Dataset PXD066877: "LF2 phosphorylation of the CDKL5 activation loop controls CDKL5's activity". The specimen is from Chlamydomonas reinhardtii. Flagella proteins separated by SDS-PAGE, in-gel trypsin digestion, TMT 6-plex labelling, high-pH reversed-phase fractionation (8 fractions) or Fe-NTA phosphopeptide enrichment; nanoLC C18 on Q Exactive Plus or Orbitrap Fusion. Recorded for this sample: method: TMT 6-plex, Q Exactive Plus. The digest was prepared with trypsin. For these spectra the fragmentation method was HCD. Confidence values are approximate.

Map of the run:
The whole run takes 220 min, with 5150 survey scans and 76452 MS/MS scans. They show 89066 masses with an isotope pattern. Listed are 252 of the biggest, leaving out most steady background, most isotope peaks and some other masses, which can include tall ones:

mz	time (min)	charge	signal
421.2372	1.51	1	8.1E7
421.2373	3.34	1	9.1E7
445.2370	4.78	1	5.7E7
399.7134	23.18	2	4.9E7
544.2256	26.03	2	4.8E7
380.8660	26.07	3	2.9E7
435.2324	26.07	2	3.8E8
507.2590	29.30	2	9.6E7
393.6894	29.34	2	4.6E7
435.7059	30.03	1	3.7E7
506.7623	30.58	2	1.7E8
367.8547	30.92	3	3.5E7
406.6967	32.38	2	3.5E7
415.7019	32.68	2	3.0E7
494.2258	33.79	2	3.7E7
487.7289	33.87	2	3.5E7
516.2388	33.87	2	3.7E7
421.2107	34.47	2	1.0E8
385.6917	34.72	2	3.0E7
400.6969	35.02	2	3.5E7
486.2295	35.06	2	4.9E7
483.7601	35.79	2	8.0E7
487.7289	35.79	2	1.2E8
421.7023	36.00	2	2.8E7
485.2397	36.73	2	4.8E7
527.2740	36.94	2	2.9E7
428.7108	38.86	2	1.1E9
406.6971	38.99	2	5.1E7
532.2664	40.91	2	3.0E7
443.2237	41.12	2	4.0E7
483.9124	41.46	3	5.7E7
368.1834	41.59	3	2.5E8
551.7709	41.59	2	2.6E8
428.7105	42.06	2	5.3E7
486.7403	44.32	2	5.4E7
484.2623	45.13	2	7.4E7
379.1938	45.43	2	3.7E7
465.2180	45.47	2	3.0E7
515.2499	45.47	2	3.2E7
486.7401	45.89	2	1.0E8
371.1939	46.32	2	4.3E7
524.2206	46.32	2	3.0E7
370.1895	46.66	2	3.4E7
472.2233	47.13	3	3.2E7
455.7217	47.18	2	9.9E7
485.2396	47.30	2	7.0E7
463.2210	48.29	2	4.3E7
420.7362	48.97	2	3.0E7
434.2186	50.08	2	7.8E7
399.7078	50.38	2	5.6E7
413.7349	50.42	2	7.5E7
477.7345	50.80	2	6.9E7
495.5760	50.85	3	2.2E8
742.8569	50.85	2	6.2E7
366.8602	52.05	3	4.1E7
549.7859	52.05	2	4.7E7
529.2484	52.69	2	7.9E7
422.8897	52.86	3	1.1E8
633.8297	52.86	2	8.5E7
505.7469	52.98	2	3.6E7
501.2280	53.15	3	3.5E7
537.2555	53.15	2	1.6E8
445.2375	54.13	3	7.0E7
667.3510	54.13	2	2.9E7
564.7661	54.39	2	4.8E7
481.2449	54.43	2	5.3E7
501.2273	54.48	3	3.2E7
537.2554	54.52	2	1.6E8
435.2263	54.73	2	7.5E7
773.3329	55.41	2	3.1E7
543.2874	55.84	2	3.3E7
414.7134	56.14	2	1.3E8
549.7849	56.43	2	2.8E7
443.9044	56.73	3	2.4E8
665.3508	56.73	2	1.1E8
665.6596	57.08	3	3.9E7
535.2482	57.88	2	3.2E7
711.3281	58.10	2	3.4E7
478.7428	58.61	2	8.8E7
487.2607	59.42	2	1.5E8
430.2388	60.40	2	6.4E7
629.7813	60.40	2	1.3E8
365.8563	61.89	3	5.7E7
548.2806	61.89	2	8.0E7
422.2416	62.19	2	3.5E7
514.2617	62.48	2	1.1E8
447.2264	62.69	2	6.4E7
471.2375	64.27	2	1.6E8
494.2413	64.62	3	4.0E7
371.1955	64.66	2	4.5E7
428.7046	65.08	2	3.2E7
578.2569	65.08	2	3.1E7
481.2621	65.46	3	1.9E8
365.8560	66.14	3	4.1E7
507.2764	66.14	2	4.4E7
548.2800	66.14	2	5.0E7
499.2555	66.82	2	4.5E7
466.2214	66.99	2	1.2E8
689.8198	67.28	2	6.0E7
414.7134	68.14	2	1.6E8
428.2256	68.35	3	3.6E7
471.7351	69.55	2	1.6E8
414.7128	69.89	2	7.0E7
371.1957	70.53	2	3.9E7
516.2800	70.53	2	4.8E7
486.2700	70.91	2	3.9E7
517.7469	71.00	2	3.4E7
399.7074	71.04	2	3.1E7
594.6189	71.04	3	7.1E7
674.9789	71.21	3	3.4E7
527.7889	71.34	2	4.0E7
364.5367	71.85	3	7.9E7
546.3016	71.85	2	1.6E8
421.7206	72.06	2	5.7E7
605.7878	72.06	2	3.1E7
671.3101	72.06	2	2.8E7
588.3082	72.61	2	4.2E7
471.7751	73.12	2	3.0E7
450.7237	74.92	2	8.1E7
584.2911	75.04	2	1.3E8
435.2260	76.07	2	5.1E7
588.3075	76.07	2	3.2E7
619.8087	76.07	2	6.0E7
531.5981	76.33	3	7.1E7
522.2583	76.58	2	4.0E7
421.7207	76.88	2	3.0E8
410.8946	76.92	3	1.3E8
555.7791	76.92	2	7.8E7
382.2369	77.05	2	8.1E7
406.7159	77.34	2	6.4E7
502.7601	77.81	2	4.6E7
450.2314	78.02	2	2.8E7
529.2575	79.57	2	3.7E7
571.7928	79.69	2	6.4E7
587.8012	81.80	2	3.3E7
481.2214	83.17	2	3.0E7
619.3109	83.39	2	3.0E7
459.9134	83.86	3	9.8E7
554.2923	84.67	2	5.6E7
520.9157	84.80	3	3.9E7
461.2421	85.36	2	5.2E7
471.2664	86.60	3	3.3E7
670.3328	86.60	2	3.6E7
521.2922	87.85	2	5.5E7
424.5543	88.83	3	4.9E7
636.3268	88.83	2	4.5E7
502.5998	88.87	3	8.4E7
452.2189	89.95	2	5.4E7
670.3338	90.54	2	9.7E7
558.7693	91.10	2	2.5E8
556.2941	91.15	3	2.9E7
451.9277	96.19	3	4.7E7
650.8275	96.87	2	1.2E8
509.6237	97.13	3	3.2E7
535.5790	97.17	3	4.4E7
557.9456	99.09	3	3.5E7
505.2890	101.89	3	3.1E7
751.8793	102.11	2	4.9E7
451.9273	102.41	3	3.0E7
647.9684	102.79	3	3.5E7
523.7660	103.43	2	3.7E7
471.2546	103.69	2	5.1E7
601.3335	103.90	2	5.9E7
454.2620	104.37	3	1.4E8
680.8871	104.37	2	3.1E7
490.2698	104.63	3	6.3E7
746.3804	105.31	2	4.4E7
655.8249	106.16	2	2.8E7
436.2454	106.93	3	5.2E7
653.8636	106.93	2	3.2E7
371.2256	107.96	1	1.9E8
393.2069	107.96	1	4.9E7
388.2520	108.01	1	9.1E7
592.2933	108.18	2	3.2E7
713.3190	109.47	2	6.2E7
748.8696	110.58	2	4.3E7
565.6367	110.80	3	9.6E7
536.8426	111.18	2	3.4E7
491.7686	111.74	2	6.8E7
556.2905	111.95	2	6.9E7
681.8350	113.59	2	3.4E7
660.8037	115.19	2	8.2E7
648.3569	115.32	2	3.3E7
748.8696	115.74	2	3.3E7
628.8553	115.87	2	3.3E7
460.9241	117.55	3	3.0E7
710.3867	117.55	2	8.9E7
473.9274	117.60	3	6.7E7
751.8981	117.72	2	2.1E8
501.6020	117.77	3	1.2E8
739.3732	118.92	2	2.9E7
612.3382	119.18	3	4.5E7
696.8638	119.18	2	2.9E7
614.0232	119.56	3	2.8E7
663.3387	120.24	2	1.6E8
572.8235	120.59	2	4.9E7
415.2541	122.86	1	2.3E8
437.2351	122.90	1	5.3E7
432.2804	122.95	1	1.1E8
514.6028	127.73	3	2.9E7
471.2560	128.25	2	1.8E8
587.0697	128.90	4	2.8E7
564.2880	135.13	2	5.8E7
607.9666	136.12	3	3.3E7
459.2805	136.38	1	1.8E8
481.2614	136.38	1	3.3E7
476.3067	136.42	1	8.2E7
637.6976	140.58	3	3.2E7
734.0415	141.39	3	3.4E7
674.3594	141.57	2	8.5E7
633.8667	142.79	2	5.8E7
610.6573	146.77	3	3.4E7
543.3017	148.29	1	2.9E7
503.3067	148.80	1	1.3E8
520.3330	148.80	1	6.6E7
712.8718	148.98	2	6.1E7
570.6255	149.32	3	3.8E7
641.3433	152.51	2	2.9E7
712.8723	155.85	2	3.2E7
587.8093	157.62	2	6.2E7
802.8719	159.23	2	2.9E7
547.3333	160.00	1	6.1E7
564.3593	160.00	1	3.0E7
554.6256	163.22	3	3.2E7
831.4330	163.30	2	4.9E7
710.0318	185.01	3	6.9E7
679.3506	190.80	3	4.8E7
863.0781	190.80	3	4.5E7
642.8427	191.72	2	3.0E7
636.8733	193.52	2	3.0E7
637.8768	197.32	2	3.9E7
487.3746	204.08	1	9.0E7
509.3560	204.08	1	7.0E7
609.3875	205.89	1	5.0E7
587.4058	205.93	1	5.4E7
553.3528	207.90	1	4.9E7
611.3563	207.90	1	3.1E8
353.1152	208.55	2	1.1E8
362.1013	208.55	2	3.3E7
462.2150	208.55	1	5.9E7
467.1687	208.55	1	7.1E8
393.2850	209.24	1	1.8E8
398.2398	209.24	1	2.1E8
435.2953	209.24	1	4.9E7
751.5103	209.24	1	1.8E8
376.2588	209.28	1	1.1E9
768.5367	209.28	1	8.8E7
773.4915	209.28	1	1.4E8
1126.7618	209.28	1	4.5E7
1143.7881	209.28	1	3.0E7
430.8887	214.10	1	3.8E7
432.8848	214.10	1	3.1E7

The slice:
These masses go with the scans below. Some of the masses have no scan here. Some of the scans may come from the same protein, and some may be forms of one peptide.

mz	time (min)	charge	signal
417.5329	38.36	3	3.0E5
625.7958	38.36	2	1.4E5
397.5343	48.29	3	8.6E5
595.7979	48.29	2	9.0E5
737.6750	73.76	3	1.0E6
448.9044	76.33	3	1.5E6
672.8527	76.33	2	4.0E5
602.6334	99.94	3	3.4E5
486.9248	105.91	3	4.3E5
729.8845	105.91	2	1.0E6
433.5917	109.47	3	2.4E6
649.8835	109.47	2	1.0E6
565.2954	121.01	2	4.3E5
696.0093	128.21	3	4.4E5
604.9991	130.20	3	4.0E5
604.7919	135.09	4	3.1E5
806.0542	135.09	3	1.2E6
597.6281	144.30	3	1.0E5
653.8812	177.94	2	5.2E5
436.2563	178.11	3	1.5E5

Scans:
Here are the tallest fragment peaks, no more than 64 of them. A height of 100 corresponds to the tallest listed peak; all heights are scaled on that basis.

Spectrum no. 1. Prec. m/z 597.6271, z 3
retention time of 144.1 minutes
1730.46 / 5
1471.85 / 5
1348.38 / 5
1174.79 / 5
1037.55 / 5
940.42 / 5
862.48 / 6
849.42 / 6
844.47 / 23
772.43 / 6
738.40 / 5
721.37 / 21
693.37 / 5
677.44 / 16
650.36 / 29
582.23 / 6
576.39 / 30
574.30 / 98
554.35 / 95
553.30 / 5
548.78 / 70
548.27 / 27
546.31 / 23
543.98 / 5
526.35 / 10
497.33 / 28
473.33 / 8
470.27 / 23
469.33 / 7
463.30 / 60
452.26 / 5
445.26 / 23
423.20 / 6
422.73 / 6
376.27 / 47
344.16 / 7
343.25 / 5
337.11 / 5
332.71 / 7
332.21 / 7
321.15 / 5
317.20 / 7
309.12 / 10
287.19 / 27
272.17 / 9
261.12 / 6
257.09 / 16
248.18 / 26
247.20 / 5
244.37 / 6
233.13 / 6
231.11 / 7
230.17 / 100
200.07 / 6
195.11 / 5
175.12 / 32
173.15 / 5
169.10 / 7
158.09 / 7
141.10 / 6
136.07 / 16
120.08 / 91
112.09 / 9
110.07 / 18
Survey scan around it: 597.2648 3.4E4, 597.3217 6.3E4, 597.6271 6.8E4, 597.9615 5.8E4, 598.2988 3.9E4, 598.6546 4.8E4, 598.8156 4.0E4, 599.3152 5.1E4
Annotation: imm. R-NH3 112.09; imm. F 120.08; y1-NH3 158.09; y1 175.12; cleaved tag 230.17; y2 272.17; b1 317.20; y8-H3PO4^2 422.73; y7^2 423.20; b3 445.26; y4-H2O 452.26; y4 470.27; a4 546.31; y5-H3PO4 553.30; b4 574.30; y6-H3PO4 650.36; a5 693.37; b5 721.37; y8-H3PO4 844.47; b6 849.42
Proposed sequence: (+229.16)-SGAEFQPPPT(+79.97)PTPR
P(correct): 98%
Other contenders: none close
Protein: Magnesium transporter MgtE intracellular domain-containing protein (CHLRE_07g337582v5, A0A2K3DKC8)

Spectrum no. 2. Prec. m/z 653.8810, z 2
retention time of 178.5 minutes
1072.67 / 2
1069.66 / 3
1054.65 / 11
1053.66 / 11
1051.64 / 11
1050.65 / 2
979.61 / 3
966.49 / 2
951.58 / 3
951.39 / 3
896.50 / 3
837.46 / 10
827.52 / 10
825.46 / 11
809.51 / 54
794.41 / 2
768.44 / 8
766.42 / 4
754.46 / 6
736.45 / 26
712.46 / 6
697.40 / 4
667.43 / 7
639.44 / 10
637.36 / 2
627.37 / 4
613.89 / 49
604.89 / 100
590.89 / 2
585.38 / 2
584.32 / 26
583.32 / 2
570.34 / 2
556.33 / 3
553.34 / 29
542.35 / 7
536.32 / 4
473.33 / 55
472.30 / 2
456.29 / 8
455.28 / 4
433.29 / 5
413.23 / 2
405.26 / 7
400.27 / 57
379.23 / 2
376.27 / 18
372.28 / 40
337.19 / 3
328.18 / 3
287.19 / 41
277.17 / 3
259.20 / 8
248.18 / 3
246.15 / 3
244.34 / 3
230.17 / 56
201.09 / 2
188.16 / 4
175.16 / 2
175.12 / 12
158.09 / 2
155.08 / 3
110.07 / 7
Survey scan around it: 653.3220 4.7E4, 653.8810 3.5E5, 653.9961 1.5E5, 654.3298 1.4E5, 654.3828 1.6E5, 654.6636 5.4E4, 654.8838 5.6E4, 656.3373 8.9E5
Annotation: internal PG 155.08; cleaved tag 230.17; a1 259.20; b1 287.19; a2 372.28; y1 376.27; b2 400.27; y6-H3PO4^2 405.26; y2 473.33; y3-H3PO4 542.35; parent-H3PO4^2 604.89; a5 639.44; b5 667.43; y5-H3PO4 712.46; b6-H3PO4 736.45; y6-H3PO4 809.51
Proposed sequence: (+229.16)-GLPGIS(+79.97)PK(+229.16)
P(correct): 99%
Other contenders: none close
Protein: Phospholipid-transporting ATPase (CHLRE_12g536000v5, A0A2K3D560)

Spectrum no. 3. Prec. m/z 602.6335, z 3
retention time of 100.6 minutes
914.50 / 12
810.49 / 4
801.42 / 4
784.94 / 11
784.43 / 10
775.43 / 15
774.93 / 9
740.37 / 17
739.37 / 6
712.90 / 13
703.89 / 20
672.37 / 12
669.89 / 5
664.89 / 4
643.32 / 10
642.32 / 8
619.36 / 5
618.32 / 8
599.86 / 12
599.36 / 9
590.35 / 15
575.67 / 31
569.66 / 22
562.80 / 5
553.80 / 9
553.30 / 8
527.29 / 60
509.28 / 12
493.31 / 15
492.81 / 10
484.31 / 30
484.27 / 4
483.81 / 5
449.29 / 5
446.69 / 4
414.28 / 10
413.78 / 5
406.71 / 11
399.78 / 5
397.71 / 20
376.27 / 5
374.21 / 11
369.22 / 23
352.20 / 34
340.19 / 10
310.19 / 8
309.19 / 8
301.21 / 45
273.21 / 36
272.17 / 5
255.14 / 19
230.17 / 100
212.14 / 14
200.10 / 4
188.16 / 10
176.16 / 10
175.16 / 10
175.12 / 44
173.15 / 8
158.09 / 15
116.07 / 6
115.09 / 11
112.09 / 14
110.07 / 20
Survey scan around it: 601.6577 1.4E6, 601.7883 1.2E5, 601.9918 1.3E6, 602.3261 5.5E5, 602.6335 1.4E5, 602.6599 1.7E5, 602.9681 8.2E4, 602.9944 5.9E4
Annotation: imm. H 110.07; imm. R-NH3 112.09; y1-NH3 158.09; y1 175.12; cleaved tag 230.17; b4-H3PO4^2 340.19; y4 374.21; b5-H3PO4^2 397.71; b5^2 446.69; b9-H3PO4^2 618.32; y7 672.37; y8 801.42; y9 914.50
Proposed sequence: (+229.16)-HRSS(+79.97)DLEAQVAAGR
P(correct): 60%
Other contenders: (+229.16)-HRS(+79.97)SDLEAQVAAGR (40%)
The peaks do not settle the modification site.
Protein: Magnesium transporter MgtE intracellular domain-containing protein (CHLRE_07g337582v5, A0A2K3DKC8)

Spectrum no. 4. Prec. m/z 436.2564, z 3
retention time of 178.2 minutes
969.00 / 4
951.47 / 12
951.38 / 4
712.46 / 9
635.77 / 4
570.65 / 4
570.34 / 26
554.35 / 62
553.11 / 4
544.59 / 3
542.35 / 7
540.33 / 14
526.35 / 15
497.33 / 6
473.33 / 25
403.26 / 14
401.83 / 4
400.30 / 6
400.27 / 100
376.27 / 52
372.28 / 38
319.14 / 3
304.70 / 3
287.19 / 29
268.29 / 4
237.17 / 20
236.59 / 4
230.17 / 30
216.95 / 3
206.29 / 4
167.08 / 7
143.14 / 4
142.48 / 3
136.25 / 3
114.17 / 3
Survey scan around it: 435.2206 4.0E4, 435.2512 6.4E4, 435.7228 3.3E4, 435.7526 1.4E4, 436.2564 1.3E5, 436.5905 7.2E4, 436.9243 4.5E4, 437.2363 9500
Same neutral mass as scan 2, in a different charge state and at about the same time. The peaks in common include scan 2's b1, b2, y1 and y2.
Annotation: cleaved tag 230.17; y2^2 237.17; b1 287.19; a2 372.28; y1 376.27; b2 400.27; y2 473.33; b3 497.33; a4 526.35; y3-H3PO4 542.35; b4 554.35; y5-H3PO4 712.46
Proposed sequence: (+229.16)-GLPGIS(+79.97)PK(+229.16)
P(correct): 99%
Other contenders: none close
Protein: Phospholipid-transporting ATPase (CHLRE_12g536000v5, A0A2K3D560)

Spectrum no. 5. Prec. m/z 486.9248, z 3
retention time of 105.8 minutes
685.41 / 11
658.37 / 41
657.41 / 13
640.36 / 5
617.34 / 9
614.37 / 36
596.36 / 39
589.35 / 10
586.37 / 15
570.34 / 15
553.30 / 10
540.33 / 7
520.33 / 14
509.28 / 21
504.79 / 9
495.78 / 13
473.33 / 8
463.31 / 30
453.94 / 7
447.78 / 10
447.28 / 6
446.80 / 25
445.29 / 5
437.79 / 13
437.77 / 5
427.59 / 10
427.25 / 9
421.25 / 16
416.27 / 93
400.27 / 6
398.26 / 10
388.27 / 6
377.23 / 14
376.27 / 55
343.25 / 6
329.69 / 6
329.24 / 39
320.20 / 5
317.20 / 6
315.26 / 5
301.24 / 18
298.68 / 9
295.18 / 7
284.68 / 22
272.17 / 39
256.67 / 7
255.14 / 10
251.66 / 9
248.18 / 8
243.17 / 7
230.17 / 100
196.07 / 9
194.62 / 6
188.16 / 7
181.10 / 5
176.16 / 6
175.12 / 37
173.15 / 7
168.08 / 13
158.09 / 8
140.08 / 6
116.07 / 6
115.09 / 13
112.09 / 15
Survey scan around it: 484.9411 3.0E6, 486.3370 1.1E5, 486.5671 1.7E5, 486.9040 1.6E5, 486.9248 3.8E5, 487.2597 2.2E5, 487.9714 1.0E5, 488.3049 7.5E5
Annotation: cleaved tag 230.17; y3-H2O^2 251.66; y4-H3PO4^2 295.18; a1 301.24; b1 329.24; y1 376.27; a2 388.27; b2-H2O 398.26; b2 416.27; y2-H2O 445.29; y2 463.31; y3 520.33; a4 586.37; y4-H3PO4 589.35; b4-H2O 596.36; b4 614.37; a5 657.41; b5 685.41
Proposed sequence: (+229.16)-VSPTASS(+79.97)GSK(+229.16)
P(correct): 85%
Other contenders: (+229.16)-VSPTAS(+79.97)SGSK(+229.16) (10%)
The peaks do not settle the modification site.
Protein: Putative sphingomylinase (SM, Q0ZAI8)

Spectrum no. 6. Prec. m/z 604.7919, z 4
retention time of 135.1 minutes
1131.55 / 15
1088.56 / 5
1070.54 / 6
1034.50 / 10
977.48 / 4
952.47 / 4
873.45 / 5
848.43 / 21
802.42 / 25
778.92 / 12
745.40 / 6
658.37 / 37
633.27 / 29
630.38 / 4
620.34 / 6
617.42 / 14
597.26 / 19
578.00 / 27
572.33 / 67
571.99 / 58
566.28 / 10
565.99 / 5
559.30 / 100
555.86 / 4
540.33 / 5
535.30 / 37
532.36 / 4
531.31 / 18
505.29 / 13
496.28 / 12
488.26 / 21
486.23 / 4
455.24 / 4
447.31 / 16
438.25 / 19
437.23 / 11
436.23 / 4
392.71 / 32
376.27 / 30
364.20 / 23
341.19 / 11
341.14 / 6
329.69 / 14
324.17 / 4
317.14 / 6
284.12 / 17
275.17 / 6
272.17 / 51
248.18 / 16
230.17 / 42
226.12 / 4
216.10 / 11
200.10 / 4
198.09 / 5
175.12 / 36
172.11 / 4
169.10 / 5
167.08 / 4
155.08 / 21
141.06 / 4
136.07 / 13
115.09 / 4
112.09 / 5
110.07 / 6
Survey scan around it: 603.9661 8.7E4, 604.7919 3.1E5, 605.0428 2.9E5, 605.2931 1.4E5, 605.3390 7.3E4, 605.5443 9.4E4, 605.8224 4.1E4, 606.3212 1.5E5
Annotation: imm. R-NH3 112.09; internal PG 155.08; internal AQ-CO 172.11; y1 175.12; internal SGA-H2O 198.09; internal AQ 200.10; internal SGA 216.10; internal QP 226.12; cleaved tag 230.17; y2 272.17; internal PGE 284.12; y5^2 317.14; internal PGEG 341.14; y3-H3PO4 341.19; y4-H3PO4 438.25; b4 488.26; a5 531.31; y5-H3PO4 535.30; b5 559.30; y12-H3PO4^2 566.28; a6 630.38; y5 633.27; b6 658.37; b7 745.40; b8 802.42; y9-H3PO4 848.43; b9 873.45; y10-H3PO4 977.48; y11-H3PO4 1034.50; b12-H2O 1070.54; b12 1088.56; y12-H3PO4 1131.55
Proposed sequence: (+229.16)-SGGGAVSGAAGSVPGEGGAQPPS(+79.97)PR
P(correct): 99%
Other contenders: none close
Protein: Pherophorin domain-containing protein (CHLRE_04g232202v5, A0A2K3DV10)

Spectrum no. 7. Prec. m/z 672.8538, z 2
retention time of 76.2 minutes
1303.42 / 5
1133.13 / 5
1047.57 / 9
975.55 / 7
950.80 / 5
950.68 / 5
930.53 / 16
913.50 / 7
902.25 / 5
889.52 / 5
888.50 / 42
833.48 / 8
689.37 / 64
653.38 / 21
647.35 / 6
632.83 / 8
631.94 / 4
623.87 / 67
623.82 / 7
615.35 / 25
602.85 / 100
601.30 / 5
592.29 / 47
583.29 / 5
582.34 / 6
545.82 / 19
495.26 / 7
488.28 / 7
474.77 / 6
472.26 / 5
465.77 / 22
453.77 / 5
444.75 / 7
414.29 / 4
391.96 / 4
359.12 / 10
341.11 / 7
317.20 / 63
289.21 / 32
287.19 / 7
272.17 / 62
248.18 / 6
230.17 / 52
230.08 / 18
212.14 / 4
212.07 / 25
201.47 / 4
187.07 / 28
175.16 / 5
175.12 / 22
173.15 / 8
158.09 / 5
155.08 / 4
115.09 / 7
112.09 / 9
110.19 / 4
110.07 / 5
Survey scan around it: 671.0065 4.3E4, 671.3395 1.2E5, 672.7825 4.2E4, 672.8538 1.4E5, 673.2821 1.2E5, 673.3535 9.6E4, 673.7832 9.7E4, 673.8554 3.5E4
Annotation: imm. R-NH3 112.09; y1-NH3 158.09; y1 175.12; cleaved tag 230.17; y2 272.17; a1 289.21; b1 317.20; b7^2 453.77; y9-H3PO4^2 465.77; b8-H3PO4^2 488.28; b4 582.34; parent-H3PO4^2 623.87; b5 653.38; y8-H3PO4 833.48; y9-H3PO4 930.53; b8-H3PO4 975.55
Proposed sequence: (+229.16)-SPPAAPRS(+79.97)PR
P(correct): 99%
Other contenders: none close
Protein: Magnesium transporter MgtE intracellular domain-containing protein (CHLRE_07g337582v5, A0A2K3DKC8)

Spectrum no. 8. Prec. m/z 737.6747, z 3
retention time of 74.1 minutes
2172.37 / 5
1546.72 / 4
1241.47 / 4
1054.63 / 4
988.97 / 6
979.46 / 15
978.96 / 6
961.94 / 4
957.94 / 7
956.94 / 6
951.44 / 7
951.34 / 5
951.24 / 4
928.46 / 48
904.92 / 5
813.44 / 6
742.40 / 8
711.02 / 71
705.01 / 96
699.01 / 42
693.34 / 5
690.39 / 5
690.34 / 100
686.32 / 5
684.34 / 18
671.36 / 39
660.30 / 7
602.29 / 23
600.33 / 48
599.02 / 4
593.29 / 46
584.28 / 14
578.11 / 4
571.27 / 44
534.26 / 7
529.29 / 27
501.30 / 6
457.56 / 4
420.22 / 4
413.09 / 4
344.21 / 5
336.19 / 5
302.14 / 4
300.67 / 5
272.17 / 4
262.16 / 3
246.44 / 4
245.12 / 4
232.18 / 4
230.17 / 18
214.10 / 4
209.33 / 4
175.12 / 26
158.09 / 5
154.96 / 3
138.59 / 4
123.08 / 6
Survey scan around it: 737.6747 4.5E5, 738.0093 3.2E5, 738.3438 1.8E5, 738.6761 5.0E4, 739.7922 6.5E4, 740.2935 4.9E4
Annotation: y1-NH3 158.09; y1 175.12; cleaved tag 230.17; y2-NH3 245.12; y3-NH3 302.14; b2 344.21; y4 420.22; a5 501.30; b5 529.29; y5 534.26; y13-H3PO4^2 593.29; b6 600.33; b7 671.36; y15-H3PO4^2 686.32; parent-H3PO4^3 705.01; b8 742.40; b9 813.44; b10 928.46
Proposed sequence: (+229.16)-GGGGAAAAADGGGPGRT(+79.97)SNTGSR
P(correct): 65%
Other contenders: (+229.16)-GGGGAAAAADGGGPGRTS(+79.97)NTGSR (20%)
The peaks do not settle the modification site.
Protein: Magnesium transporter MgtE intracellular domain-containing protein (CHLRE_07g337582v5, A0A2K3DKC8)

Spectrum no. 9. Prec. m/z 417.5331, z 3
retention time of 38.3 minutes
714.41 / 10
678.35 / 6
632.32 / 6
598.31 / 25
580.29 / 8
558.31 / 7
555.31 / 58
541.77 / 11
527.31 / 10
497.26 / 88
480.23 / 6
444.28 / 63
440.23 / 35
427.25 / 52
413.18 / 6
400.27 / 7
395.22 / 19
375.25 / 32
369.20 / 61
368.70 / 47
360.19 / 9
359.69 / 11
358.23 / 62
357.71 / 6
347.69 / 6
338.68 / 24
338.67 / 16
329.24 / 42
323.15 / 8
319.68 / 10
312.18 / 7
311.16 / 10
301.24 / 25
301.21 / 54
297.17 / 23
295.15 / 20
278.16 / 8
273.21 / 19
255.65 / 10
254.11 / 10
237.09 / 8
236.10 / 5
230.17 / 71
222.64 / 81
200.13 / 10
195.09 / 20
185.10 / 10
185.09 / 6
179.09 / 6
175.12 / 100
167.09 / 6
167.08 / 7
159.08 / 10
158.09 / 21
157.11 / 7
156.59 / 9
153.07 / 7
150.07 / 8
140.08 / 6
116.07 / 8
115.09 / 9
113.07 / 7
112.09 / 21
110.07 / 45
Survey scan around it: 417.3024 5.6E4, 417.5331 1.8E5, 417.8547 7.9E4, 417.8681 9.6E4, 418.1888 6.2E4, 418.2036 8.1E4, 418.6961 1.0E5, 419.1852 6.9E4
Annotation: imm. H 110.07; imm. R-NH3 112.09; y2^2 156.59; y1-H2O 157.11; y1-NH3 158.09; internal TG 159.08; internal GH-CO 167.09; y1 175.12; y3^2 185.10; internal GH 195.09; cleaved tag 230.17; a1 273.21; y2-NH3 295.15; b1 301.21; y2 312.18; internal GAGH 323.15; b2 358.23; y3 369.20; b3-H3PO4 427.25; y4 440.23; y5-NH3 480.23; y5 497.26; b4-H3PO4 555.31; y6-H2O 580.29; y6 598.31
Proposed sequence: (+229.16)-AGS(+79.97)QTGAGHR
P(correct): 99%
Other contenders: none close
Protein: Pherophorin domain-containing protein (CHLRE_04g232202v5, A0A2K3DV10)

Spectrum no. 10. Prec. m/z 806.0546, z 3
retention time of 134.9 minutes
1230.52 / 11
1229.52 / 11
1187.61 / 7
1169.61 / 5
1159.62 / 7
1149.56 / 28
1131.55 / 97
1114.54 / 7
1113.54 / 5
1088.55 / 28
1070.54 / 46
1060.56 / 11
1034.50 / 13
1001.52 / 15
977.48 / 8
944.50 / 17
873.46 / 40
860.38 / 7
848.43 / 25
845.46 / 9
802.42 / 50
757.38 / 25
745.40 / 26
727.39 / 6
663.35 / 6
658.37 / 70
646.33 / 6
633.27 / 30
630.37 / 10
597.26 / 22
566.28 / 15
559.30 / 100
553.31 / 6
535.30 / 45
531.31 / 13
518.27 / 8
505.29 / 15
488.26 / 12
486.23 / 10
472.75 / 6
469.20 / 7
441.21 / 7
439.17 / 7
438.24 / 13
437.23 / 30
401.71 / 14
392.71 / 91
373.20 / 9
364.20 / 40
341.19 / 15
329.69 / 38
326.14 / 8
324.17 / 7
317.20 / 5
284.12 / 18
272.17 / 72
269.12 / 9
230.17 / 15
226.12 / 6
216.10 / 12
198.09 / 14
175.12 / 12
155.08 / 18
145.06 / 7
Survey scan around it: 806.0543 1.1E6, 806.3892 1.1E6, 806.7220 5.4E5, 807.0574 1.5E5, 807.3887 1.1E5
The same neutral mass as scan 6, at another charge and at about the same time. Shared peaks include scan 6's b6, b7, b8, b9, b12, y1, y2 and y5.
Annotation: internal SG 145.06; internal PG 155.08; y1 175.12; internal SGA-H2O 198.09; internal SGA 216.10; internal QP 226.12; cleaved tag 230.17; y2 272.17; internal PGE 284.12; b1 317.20; y3-H3PO4 341.19; y4-H3PO4 438.24; y3 439.17; internal PGEGGA 469.20; b4 488.26; a5 531.31; y5-H3PO4 535.30; b5 559.30; y12-H3PO4^2 566.28; a6 630.37; y5 633.27; b6 658.37; y6-H3PO4 663.35; b7-H2O 727.39; b7 745.40; b8 802.42; a9 845.46; y9-H3PO4 848.43; b9 873.46; b10 944.50; y10-H3PO4 977.48; b11 1001.52; y11-H3PO4 1034.50; a12 1060.56; b12-H2O 1070.54; b12 1088.55; y12-H3PO4 1131.55; a13 1159.62; b13-H2O 1169.61; b13 1187.61; y12 1229.52; y12 M+1 1230.52
Proposed sequence: (+229.16)-SGGGAVSGAAGSVPGEGGAQPPS(+79.97)PR
P(correct): 99%
Other contenders: none close
Protein: Pherophorin domain-containing protein (CHLRE_04g232202v5, A0A2K3DV10)

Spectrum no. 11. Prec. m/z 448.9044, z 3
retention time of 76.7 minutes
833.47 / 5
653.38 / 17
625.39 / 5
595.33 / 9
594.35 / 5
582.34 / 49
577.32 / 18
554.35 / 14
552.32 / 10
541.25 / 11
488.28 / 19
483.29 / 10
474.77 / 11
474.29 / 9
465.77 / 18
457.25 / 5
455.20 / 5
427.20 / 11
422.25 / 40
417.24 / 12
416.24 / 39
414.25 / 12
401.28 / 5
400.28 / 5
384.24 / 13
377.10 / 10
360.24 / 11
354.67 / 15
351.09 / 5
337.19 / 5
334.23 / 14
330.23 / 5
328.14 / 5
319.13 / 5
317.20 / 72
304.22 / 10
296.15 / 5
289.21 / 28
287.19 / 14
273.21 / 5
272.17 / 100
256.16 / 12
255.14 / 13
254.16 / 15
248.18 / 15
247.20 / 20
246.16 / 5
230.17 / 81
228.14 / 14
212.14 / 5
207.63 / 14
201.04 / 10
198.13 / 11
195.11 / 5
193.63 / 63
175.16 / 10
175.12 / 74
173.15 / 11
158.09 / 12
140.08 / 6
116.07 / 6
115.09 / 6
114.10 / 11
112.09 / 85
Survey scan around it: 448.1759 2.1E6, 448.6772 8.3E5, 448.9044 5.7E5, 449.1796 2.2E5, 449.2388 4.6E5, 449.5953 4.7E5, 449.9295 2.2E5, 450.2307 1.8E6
Same neutral mass as scan 7, at another charge. Recurring here: that scan's b1, b4, b5, y1 and y2.
Annotation: imm. R-NH3 112.09; y1-NH3 158.09; y1 175.12; internal PP 195.11; cleaved tag 230.17; y2-H2O 254.16; y2-NH3 255.14; y2 272.17; a1 289.21; b1 317.20; internal PPAA 337.19; b2 414.25; parent-H3PO4^3 416.24; y8-H3PO4^2 417.24; y9-H3PO4^2 465.77; b8-H3PO4^2 488.28; a4 554.35; b4 582.34; y5-H3PO4 594.35; a5 625.39; b5 653.38; y8-H3PO4 833.47
Proposed sequence: (+229.16)-SPPAAPRS(+79.97)PR
P(correct): 99%
Other contenders: none close
Protein: Magnesium transporter MgtE intracellular domain-containing protein (CHLRE_07g337582v5, A0A2K3DKC8)

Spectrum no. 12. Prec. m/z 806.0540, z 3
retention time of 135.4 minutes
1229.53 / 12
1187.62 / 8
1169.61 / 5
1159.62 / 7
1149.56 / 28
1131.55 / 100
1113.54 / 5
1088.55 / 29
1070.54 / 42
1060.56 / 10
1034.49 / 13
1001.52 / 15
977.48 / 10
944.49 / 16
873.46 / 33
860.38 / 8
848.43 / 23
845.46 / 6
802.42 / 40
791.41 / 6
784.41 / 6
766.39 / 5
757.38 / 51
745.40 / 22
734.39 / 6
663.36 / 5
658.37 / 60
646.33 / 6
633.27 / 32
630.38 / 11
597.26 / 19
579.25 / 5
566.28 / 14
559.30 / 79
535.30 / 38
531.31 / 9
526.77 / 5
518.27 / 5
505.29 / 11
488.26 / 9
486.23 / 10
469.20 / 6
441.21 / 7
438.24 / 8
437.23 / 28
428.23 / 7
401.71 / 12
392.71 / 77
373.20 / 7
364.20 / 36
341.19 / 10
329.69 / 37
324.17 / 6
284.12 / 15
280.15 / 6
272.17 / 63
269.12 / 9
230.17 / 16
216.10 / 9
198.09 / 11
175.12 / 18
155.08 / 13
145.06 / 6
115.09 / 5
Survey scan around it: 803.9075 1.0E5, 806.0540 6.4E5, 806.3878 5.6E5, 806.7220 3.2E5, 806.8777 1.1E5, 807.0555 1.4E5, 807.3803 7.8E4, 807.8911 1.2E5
Same neutral mass as scan 6, in a different charge state and at about the same time. Recurring here: scan 6's b6, b7, b8, b9, b12, y1, y2 and y5.
Annotation: internal SG 145.06; internal PG 155.08; y1 175.12; internal SGA-H2O 198.09; internal SGA 216.10; cleaved tag 230.17; y2 272.17; internal PGE 284.12; y3-H3PO4 341.19; y4-H3PO4 438.24; internal PGEGGA 469.20; b4 488.26; a5 531.31; y5-H3PO4 535.30; b5 559.30; y12-H3PO4^2 566.28; a6 630.38; y5 633.27; b6 658.37; y6-H3PO4 663.36; y7-H3PO4 734.39; b7 745.40; b8-H2O 784.41; y8-H3PO4 791.41; b8 802.42; a9 845.46; y9-H3PO4 848.43; b9 873.46; b10 944.49; y10-H3PO4 977.48; b11 1001.52; y11-H3PO4 1034.49; a12 1060.56; b12-H2O 1070.54; b12 1088.55; y12-H3PO4 1131.55; a13 1159.62; b13-H2O 1169.61; b13 1187.62; y12 1229.53
Proposed sequence: (+229.16)-SGGGAVSGAAGSVPGEGGAQPPS(+79.97)PR
P(correct): 99%
Other contenders: none close
Protein: Pherophorin domain-containing protein (CHLRE_04g232202v5, A0A2K3DV10)

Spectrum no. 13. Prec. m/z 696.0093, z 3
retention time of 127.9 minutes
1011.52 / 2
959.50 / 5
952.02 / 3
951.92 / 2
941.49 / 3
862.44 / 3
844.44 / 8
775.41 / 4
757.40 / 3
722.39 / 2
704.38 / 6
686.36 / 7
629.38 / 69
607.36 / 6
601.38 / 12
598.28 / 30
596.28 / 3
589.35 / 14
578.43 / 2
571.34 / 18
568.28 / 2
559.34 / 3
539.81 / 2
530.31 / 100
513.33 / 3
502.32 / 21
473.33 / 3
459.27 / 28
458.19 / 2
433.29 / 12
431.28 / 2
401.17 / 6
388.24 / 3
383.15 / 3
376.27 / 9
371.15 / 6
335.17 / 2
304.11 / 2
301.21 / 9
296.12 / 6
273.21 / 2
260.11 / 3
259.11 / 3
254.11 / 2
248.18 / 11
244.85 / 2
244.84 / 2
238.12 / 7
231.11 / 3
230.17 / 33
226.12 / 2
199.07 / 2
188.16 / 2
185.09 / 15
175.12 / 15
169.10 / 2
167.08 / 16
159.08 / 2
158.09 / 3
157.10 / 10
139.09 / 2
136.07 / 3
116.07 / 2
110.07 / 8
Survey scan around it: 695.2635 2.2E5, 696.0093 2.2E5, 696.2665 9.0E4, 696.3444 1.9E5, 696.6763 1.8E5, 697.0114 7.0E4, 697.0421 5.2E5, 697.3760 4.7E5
Annotation: internal PS-CO 157.10; internal SA 159.08; internal PS-H2O 167.08; internal PS 185.09; cleaved tag 230.17; a1 273.21; b1 301.21; internal SES 304.11; internal PSAD 371.15; y1 376.27; b2 388.24; internal PSES 401.17; a3 431.28; y2 433.29; internal PSADS 458.19; b3 459.27; y3-H3PO4 502.32; b4 530.31; y4-H3PO4 589.35; a5 601.38; b5 629.38; y5-H3PO4 704.38; y6-H3PO4 775.41; y7-H3PO4 862.44; y8-H3PO4 959.50; b9-H2O 1011.52
Proposed sequence: (+229.16)-ASAAVPSESPSADSS(+79.97)GK(+229.16)
P(correct): 35%
Other contenders: (+229.16)-ASAAVPSES(+79.97)PSADSSGK(+229.16) (25%); (+229.16)-ASAAVPSESPS(+79.97)ADSSGK(+229.16) (25%); (+229.16)-ASAAVPSESPSADS(+79.97)SGK(+229.16) (5%)
The peaks do not settle the modification site.
Protein: Putative sphingomylinase (SM, Q0ZAI8)

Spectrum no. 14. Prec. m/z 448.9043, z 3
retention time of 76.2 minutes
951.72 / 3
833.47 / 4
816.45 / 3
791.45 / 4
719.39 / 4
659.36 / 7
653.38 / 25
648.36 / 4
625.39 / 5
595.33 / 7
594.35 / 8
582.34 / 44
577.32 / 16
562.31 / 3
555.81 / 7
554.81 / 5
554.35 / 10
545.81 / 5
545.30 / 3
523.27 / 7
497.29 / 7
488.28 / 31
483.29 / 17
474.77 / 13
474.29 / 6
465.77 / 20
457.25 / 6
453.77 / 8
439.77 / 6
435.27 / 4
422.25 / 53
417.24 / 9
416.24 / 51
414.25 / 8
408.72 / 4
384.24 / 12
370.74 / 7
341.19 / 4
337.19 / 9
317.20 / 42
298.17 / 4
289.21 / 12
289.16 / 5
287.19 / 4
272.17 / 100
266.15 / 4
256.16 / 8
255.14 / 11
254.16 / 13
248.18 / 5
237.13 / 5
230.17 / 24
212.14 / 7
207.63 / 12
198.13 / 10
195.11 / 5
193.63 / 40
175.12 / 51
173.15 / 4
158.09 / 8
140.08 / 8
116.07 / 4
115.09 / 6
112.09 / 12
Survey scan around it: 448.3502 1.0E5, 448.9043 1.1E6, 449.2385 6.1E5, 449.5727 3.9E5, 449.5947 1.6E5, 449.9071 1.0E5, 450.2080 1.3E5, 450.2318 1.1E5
Same precursor as scan 11. Shared peaks include scan 11's b1, b2, b4, b5, y1 and y2.
Annotation: imm. R-NH3 112.09; y1-NH3 158.09; y1 175.12; internal PP 195.11; cleaved tag 230.17; y2-H2O 254.16; y2-NH3 255.14; internal PPA 266.15; y2 272.17; a1 289.21; b1 317.20; internal PPAA 337.19; y3-H3PO4 341.19; b2 414.25; parent-H3PO4^3 416.24; y8-H3PO4^2 417.24; b7^2 453.77; y9-H3PO4^2 465.77; b8-H3PO4^2 488.28; y4-H3PO4 497.29; a4 554.35; b4 582.34; y5-H3PO4 594.35; a5 625.39; b5 653.38; y8-H3PO4 833.47
Proposed sequence: (+229.16)-SPPAAPRS(+79.97)PR
P(correct): 99%
Other contenders: none close
Protein: Magnesium transporter MgtE intracellular domain-containing protein (CHLRE_07g337582v5, A0A2K3DKC8)

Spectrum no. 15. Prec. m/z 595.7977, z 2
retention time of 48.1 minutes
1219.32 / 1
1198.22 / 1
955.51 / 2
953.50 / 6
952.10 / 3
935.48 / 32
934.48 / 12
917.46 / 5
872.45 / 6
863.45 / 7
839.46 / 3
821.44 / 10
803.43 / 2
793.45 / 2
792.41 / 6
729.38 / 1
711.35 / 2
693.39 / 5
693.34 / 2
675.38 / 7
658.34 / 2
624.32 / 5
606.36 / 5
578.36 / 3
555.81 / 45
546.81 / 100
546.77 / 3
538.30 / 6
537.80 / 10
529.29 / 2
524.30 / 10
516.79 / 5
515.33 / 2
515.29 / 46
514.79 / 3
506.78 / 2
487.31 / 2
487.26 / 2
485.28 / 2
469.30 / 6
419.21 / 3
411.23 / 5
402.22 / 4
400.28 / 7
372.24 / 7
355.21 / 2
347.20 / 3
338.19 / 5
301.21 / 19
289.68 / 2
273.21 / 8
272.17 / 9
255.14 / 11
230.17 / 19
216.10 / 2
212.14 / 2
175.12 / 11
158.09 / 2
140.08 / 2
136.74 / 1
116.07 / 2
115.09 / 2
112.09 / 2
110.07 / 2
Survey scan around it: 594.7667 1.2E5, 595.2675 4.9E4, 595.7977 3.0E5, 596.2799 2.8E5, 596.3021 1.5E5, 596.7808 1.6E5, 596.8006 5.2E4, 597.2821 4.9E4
Annotation: imm. H 110.07; imm. R-NH3 112.09; y1-NH3 158.09; y1 175.12; internal SQ 216.10; cleaved tag 230.17; y2-NH3 255.14; y2 272.17; a1 273.21; b1 301.21; b5-H3PO4^2 347.20; b2 400.28; b6-H3PO4^2 411.23; b3-H3PO4 469.30; y4 487.26; parent-H3PO4^2 546.81; b4-H3PO4 606.36; y5 624.32; y6-H3PO4 693.34; b5-H3PO4 693.39; y7-H3PO4 792.41; b6-H3PO4 821.44
Proposed sequence: (+229.16)-AVS(+79.97)HSQPR
P(correct): 98%
Other contenders: none close
Protein: SAM domain-containing protein (CHLRE_10g419950v5, A0A2K3D937)

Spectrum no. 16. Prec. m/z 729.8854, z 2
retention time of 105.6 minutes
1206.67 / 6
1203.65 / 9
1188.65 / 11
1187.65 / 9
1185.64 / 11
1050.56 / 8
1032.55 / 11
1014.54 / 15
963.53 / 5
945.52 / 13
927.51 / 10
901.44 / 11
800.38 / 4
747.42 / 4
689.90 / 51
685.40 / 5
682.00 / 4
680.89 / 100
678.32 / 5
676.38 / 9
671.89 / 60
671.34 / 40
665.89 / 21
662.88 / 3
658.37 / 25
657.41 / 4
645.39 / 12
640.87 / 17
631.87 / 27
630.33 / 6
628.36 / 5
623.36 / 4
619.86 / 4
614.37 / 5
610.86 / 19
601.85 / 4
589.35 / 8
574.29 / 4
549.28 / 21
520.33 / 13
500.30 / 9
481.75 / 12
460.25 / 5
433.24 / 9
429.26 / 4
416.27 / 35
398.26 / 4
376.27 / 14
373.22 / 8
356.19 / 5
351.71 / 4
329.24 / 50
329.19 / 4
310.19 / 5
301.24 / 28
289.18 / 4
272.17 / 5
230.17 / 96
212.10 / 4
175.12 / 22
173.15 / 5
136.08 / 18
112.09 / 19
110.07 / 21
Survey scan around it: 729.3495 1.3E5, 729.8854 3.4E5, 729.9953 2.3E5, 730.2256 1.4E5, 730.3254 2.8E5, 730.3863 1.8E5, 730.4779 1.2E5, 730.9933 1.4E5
The same neutral mass as scan 5, at another charge and at about the same time. Recurring here: that scan's b1, b2, b4, b5, y1 and y3.
Annotation: cleaved tag 230.17; a1 301.24; b1 329.24; y1 376.27; b2-H2O 398.26; b2 416.27; y3 520.33; y4-H3PO4 589.35; b4 614.37; a5 657.41; y5-H3PO4 676.38; parent-H3PO4^2 680.89; b5 685.40; y6-H3PO4 747.42; y8-H3PO4 945.52; y9-H3PO4 1032.55
Proposed sequence: (+229.16)-VSPTASS(+79.97)GSK(+229.16)
P(correct): 85%
Other contenders: (+229.16)-VSPTAS(+79.97)SGSK(+229.16) (10%)
The peaks do not settle the modification site.
Protein: Putative sphingomylinase (SM, Q0ZAI8)

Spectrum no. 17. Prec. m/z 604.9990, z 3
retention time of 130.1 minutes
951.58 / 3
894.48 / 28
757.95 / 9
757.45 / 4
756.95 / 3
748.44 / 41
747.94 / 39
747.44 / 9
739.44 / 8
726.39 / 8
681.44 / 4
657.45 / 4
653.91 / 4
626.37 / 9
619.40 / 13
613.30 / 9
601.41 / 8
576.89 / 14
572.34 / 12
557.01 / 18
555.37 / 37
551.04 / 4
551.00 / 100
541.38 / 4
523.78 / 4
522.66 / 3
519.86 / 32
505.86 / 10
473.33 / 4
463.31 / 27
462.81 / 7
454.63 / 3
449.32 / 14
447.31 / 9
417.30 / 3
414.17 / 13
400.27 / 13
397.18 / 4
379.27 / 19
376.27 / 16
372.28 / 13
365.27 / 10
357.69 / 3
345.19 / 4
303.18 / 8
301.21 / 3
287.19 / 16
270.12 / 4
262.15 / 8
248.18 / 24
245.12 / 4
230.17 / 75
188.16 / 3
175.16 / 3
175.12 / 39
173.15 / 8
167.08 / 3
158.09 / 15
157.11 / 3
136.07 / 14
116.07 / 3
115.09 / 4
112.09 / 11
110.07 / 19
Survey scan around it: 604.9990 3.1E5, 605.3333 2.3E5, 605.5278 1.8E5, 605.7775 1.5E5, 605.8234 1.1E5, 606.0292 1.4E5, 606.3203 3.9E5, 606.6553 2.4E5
Annotation: imm. R-NH3 112.09; y1-H2O 157.11; y1-NH3 158.09; y1 175.12; cleaved tag 230.17; y2-NH3 245.12; y2 262.15; b1 287.19; y3-CH4SO 345.19; a2 372.28; b3^2 379.27; b2 400.27; b5^2 463.31; b6^2 519.86; b7^2 555.37; parent-H3PO4^3 572.34; b8^2 619.40; b9-H3PO4^2 653.91
Proposed sequence: (+229.16)-GIK(+229.16)PALAQS(+79.97)M(+15.99)SR
P(correct): 99%
Other contenders: none close
Protein: Magnesium transporter MgtE intracellular domain-containing protein (CHLRE_07g337582v5, A0A2K3DKC8)

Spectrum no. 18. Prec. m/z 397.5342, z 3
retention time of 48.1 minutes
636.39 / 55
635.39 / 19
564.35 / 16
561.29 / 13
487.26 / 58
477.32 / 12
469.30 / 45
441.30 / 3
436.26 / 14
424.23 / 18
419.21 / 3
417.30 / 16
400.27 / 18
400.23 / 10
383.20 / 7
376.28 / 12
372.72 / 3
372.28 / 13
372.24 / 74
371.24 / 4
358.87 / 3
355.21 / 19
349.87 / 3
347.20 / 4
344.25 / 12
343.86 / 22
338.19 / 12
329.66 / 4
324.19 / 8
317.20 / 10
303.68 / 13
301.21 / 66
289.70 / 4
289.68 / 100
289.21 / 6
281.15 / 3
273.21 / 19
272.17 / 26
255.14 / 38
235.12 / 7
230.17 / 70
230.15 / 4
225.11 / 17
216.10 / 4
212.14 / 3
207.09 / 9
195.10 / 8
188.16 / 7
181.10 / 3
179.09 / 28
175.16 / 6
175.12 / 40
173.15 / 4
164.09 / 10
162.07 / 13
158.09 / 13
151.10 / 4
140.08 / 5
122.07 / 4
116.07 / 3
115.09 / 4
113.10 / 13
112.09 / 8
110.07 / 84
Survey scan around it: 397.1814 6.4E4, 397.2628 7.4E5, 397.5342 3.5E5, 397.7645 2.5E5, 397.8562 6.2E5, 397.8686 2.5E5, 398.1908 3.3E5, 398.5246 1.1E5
Same neutral mass as scan 15, at another charge and at about the same time. Shared peaks include scan 15's b1, b2, y1, y2 and y4.
Annotation: imm. H 110.07; imm. R-NH3 112.09; y1-NH3 158.09; y1 175.12; cleaved tag 230.17; y2-NH3 255.14; y2 272.17; a1 273.21; b1 301.21; b4-H3PO4^2 303.68; b5-H3PO4^2 347.20; a2 372.28; y3-NH3 383.20; y3 400.23; b2 400.27; b3-H3PO4 469.30; y4 487.26
Proposed sequence: (+229.16)-AVS(+79.97)HSQPR
P(correct): 99%
Other contenders: none close
Protein: SAM domain-containing protein (CHLRE_10g419950v5, A0A2K3D937)

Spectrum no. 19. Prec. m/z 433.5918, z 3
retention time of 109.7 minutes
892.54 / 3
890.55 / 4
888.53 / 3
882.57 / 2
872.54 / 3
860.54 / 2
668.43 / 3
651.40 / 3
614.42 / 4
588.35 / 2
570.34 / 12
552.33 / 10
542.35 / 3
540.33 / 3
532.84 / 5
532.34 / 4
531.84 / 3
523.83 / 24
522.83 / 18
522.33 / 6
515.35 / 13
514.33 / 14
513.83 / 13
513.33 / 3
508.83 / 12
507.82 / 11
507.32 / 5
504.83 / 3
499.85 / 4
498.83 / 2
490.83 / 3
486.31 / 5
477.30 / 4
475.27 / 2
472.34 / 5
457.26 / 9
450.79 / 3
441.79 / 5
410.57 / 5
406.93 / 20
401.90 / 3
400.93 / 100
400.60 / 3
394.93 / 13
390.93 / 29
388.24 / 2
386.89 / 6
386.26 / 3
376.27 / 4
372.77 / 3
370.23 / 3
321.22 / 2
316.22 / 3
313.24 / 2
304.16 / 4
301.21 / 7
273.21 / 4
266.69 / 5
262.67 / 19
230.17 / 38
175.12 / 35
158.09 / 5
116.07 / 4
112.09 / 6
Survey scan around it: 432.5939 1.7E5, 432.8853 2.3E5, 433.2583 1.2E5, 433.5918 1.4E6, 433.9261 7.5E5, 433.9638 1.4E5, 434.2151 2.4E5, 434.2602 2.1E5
Annotation: imm. R-NH3 112.09; y1-NH3 158.09; y1 175.12; cleaved tag 230.17; y2^2 266.69; a1 273.21; b1 301.21; y3^2 316.22; b2-H2O 370.23; y4^2 372.77; b2 388.24; parent-H3PO4^3 400.93; y6-H3PO4^2 450.79; b3-H3PO4 457.26; y2-NH3 515.35; b4-H3PO4 570.34; y3-NH3 614.42
Proposed sequence: (+229.16)-ASS(+79.97)LVK(+229.16)R
P(correct): 90%
Other contenders: (+229.16)-AS(+79.97)SLVK(+229.16)R (5%)
The peaks do not settle the modification site.
Protein: Magnesium transporter MgtE intracellular domain-containing protein (CHLRE_07g337582v5, A0A2K3DKC8)

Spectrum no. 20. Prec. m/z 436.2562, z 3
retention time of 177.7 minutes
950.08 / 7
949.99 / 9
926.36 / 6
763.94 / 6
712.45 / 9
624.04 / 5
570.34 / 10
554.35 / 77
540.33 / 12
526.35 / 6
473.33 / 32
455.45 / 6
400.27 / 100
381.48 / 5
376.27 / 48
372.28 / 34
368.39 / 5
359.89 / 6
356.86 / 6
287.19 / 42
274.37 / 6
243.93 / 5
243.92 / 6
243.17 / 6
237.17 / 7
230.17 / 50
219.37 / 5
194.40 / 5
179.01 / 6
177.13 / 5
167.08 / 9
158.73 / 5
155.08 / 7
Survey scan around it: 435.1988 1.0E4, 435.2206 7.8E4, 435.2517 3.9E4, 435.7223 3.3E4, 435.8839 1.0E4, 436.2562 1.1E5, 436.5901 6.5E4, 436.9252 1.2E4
The same precursor as scan 4. Shared peaks include scan 4's b1, b2, b4, y1, y2 and y2^2.
Annotation: internal PG 155.08; cleaved tag 230.17; y2^2 237.17; b1 287.19; a2 372.28; y1 376.27; b2 400.27; y2 473.33; a4 526.35; b4 554.35; y5-H3PO4 712.45
Proposed sequence: (+229.16)-GLPGIS(+79.97)PK(+229.16)
P(correct): 99%
Other contenders: none close
Protein: Phospholipid-transporting ATPase (CHLRE_12g536000v5, A0A2K3D560)

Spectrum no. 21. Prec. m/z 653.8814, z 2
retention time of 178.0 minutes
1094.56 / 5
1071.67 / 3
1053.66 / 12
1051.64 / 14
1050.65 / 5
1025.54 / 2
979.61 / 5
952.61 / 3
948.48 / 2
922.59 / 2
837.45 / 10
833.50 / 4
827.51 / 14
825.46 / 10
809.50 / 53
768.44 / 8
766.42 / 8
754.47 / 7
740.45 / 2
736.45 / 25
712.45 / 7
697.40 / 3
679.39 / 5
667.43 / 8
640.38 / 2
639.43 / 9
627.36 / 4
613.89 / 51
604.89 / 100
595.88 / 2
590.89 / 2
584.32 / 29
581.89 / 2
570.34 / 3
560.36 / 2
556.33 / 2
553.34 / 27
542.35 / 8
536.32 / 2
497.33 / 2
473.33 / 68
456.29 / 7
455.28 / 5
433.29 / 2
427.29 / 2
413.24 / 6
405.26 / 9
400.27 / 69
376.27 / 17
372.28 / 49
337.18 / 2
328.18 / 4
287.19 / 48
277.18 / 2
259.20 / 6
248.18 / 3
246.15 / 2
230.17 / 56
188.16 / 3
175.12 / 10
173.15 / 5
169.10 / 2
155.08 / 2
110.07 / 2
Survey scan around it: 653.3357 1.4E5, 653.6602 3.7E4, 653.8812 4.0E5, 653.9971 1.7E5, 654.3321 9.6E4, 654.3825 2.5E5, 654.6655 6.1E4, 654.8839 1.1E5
The same precursor as scan 2. Shared peaks include scan 2's b1, b2, b5, y1 and y2.
Annotation: internal PG 155.08; cleaved tag 230.17; a1 259.20; b1 287.19; a2 372.28; y1 376.27; b2 400.27; y6-H3PO4^2 405.26; y2 473.33; b3 497.33; y3-H3PO4 542.35; parent-H3PO4^2 604.89; a5 639.43; b5 667.43; y5-H3PO4 712.45; b6-H3PO4 736.45; y6-H3PO4 809.50; b7-H3PO4 833.50; y7-H3PO4 922.59
Proposed sequence: (+229.16)-GLPGIS(+79.97)PK(+229.16)
P(correct): 99%
Other contenders: none close
Protein: Phospholipid-transporting ATPase (CHLRE_12g536000v5, A0A2K3D560)

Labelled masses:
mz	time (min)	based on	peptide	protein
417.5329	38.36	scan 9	(+229.16)-AGS(+79.97)QTGAGHR	Pherophorin domain-containing protein (A0A2K3DV10)
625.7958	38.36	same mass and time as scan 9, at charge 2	(+229.16)-AGS(+79.97)QTGAGHR	Pherophorin domain-containing protein (A0A2K3DV10)
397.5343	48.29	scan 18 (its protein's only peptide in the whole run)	(+229.16)-AVS(+79.97)HSQPR	SAM domain-containing protein (A0A2K3D937) (rests on one peptide)
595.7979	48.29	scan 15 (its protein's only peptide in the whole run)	(+229.16)-AVS(+79.97)HSQPR	SAM domain-containing protein (A0A2K3D937) (rests on one peptide)
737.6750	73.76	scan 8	(+229.16)-GGGGAAAAADGGGPGRT(+79.97)SNTGSR (site uncertain)	Magnesium transporter MgtE intracellular domain-containing protein (A0A2K3DKC8)
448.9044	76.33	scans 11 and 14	(+229.16)-SPPAAPRS(+79.97)PR	Magnesium transporter MgtE intracellular domain-containing protein (A0A2K3DKC8)
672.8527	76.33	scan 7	(+229.16)-SPPAAPRS(+79.97)PR	Magnesium transporter MgtE intracellular domain-containing protein (A0A2K3DKC8)
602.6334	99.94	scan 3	(+229.16)-HRSS(+79.97)DLEAQVAAGR (site uncertain)	Magnesium transporter MgtE intracellular domain-containing protein (A0A2K3DKC8)
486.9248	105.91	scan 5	(+229.16)-VSPTASS(+79.97)GSK(+229.16) (site uncertain)	Putative sphingomylinase (Q0ZAI8)
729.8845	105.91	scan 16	(+229.16)-VSPTASS(+79.97)GSK(+229.16) (site uncertain)	Putative sphingomylinase (Q0ZAI8)
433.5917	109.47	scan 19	(+229.16)-ASS(+79.97)LVK(+229.16)R (site uncertain)	Magnesium transporter MgtE intracellular domain-containing protein (A0A2K3DKC8)
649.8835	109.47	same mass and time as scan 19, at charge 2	(+229.16)-ASS(+79.97)LVK(+229.16)R (site uncertain)	Magnesium transporter MgtE intracellular domain-containing protein (A0A2K3DKC8)
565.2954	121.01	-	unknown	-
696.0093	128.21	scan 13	(+229.16)-ASAAVPSESPSADSS(+79.97)GK(+229.16) (site uncertain)	Putative sphingomylinase (Q0ZAI8)
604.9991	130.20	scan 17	(+229.16)-GIK(+229.16)PALAQS(+79.97)M(+15.99)SR	Magnesium transporter MgtE intracellular domain-containing protein (A0A2K3DKC8)
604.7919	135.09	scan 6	(+229.16)-SGGGAVSGAAGSVPGEGGAQPPS(+79.97)PR	Pherophorin domain-containing protein (A0A2K3DV10)
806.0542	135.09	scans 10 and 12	(+229.16)-SGGGAVSGAAGSVPGEGGAQPPS(+79.97)PR	Pherophorin domain-containing protein (A0A2K3DV10)
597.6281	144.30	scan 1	(+229.16)-SGAEFQPPPT(+79.97)PTPR	Magnesium transporter MgtE intracellular domain-containing protein (A0A2K3DKC8)
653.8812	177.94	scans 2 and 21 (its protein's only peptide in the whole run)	(+229.16)-GLPGIS(+79.97)PK(+229.16)	Phospholipid-transporting ATPase (A0A2K3D560) (rests on one peptide)
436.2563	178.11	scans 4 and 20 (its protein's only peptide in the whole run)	(+229.16)-GLPGIS(+79.97)PK(+229.16)	Phospholipid-transporting ATPase (A0A2K3D560) (rests on one peptide)

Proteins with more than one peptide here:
- Scans 1, 3, 7, 8, 11, 14, 17 and 19: 6 peptides of Magnesium transporter MgtE intracellular domain-containing protein (CHLRE_07g337582v5, A0A2K3DKC8). These scans cover residues 205-214, 1003-1016, 1534-1545, 1740-1753, 1776-1798 and 2550-2556 of its 2611 residues.
- Scans 5, 13 and 16: 2 peptides of Putative sphingomylinase (SM, Q0ZAI8). These scans cover residues 313-329 and 366-375 of its 530 residues.
- Scans 6, 9, 10 and 12: 2 peptides of Pherophorin domain-containing protein (CHLRE_04g232202v5, A0A2K3DV10). These scans cover residues 1801-1825 and 2450-2459 of its 2578 residues.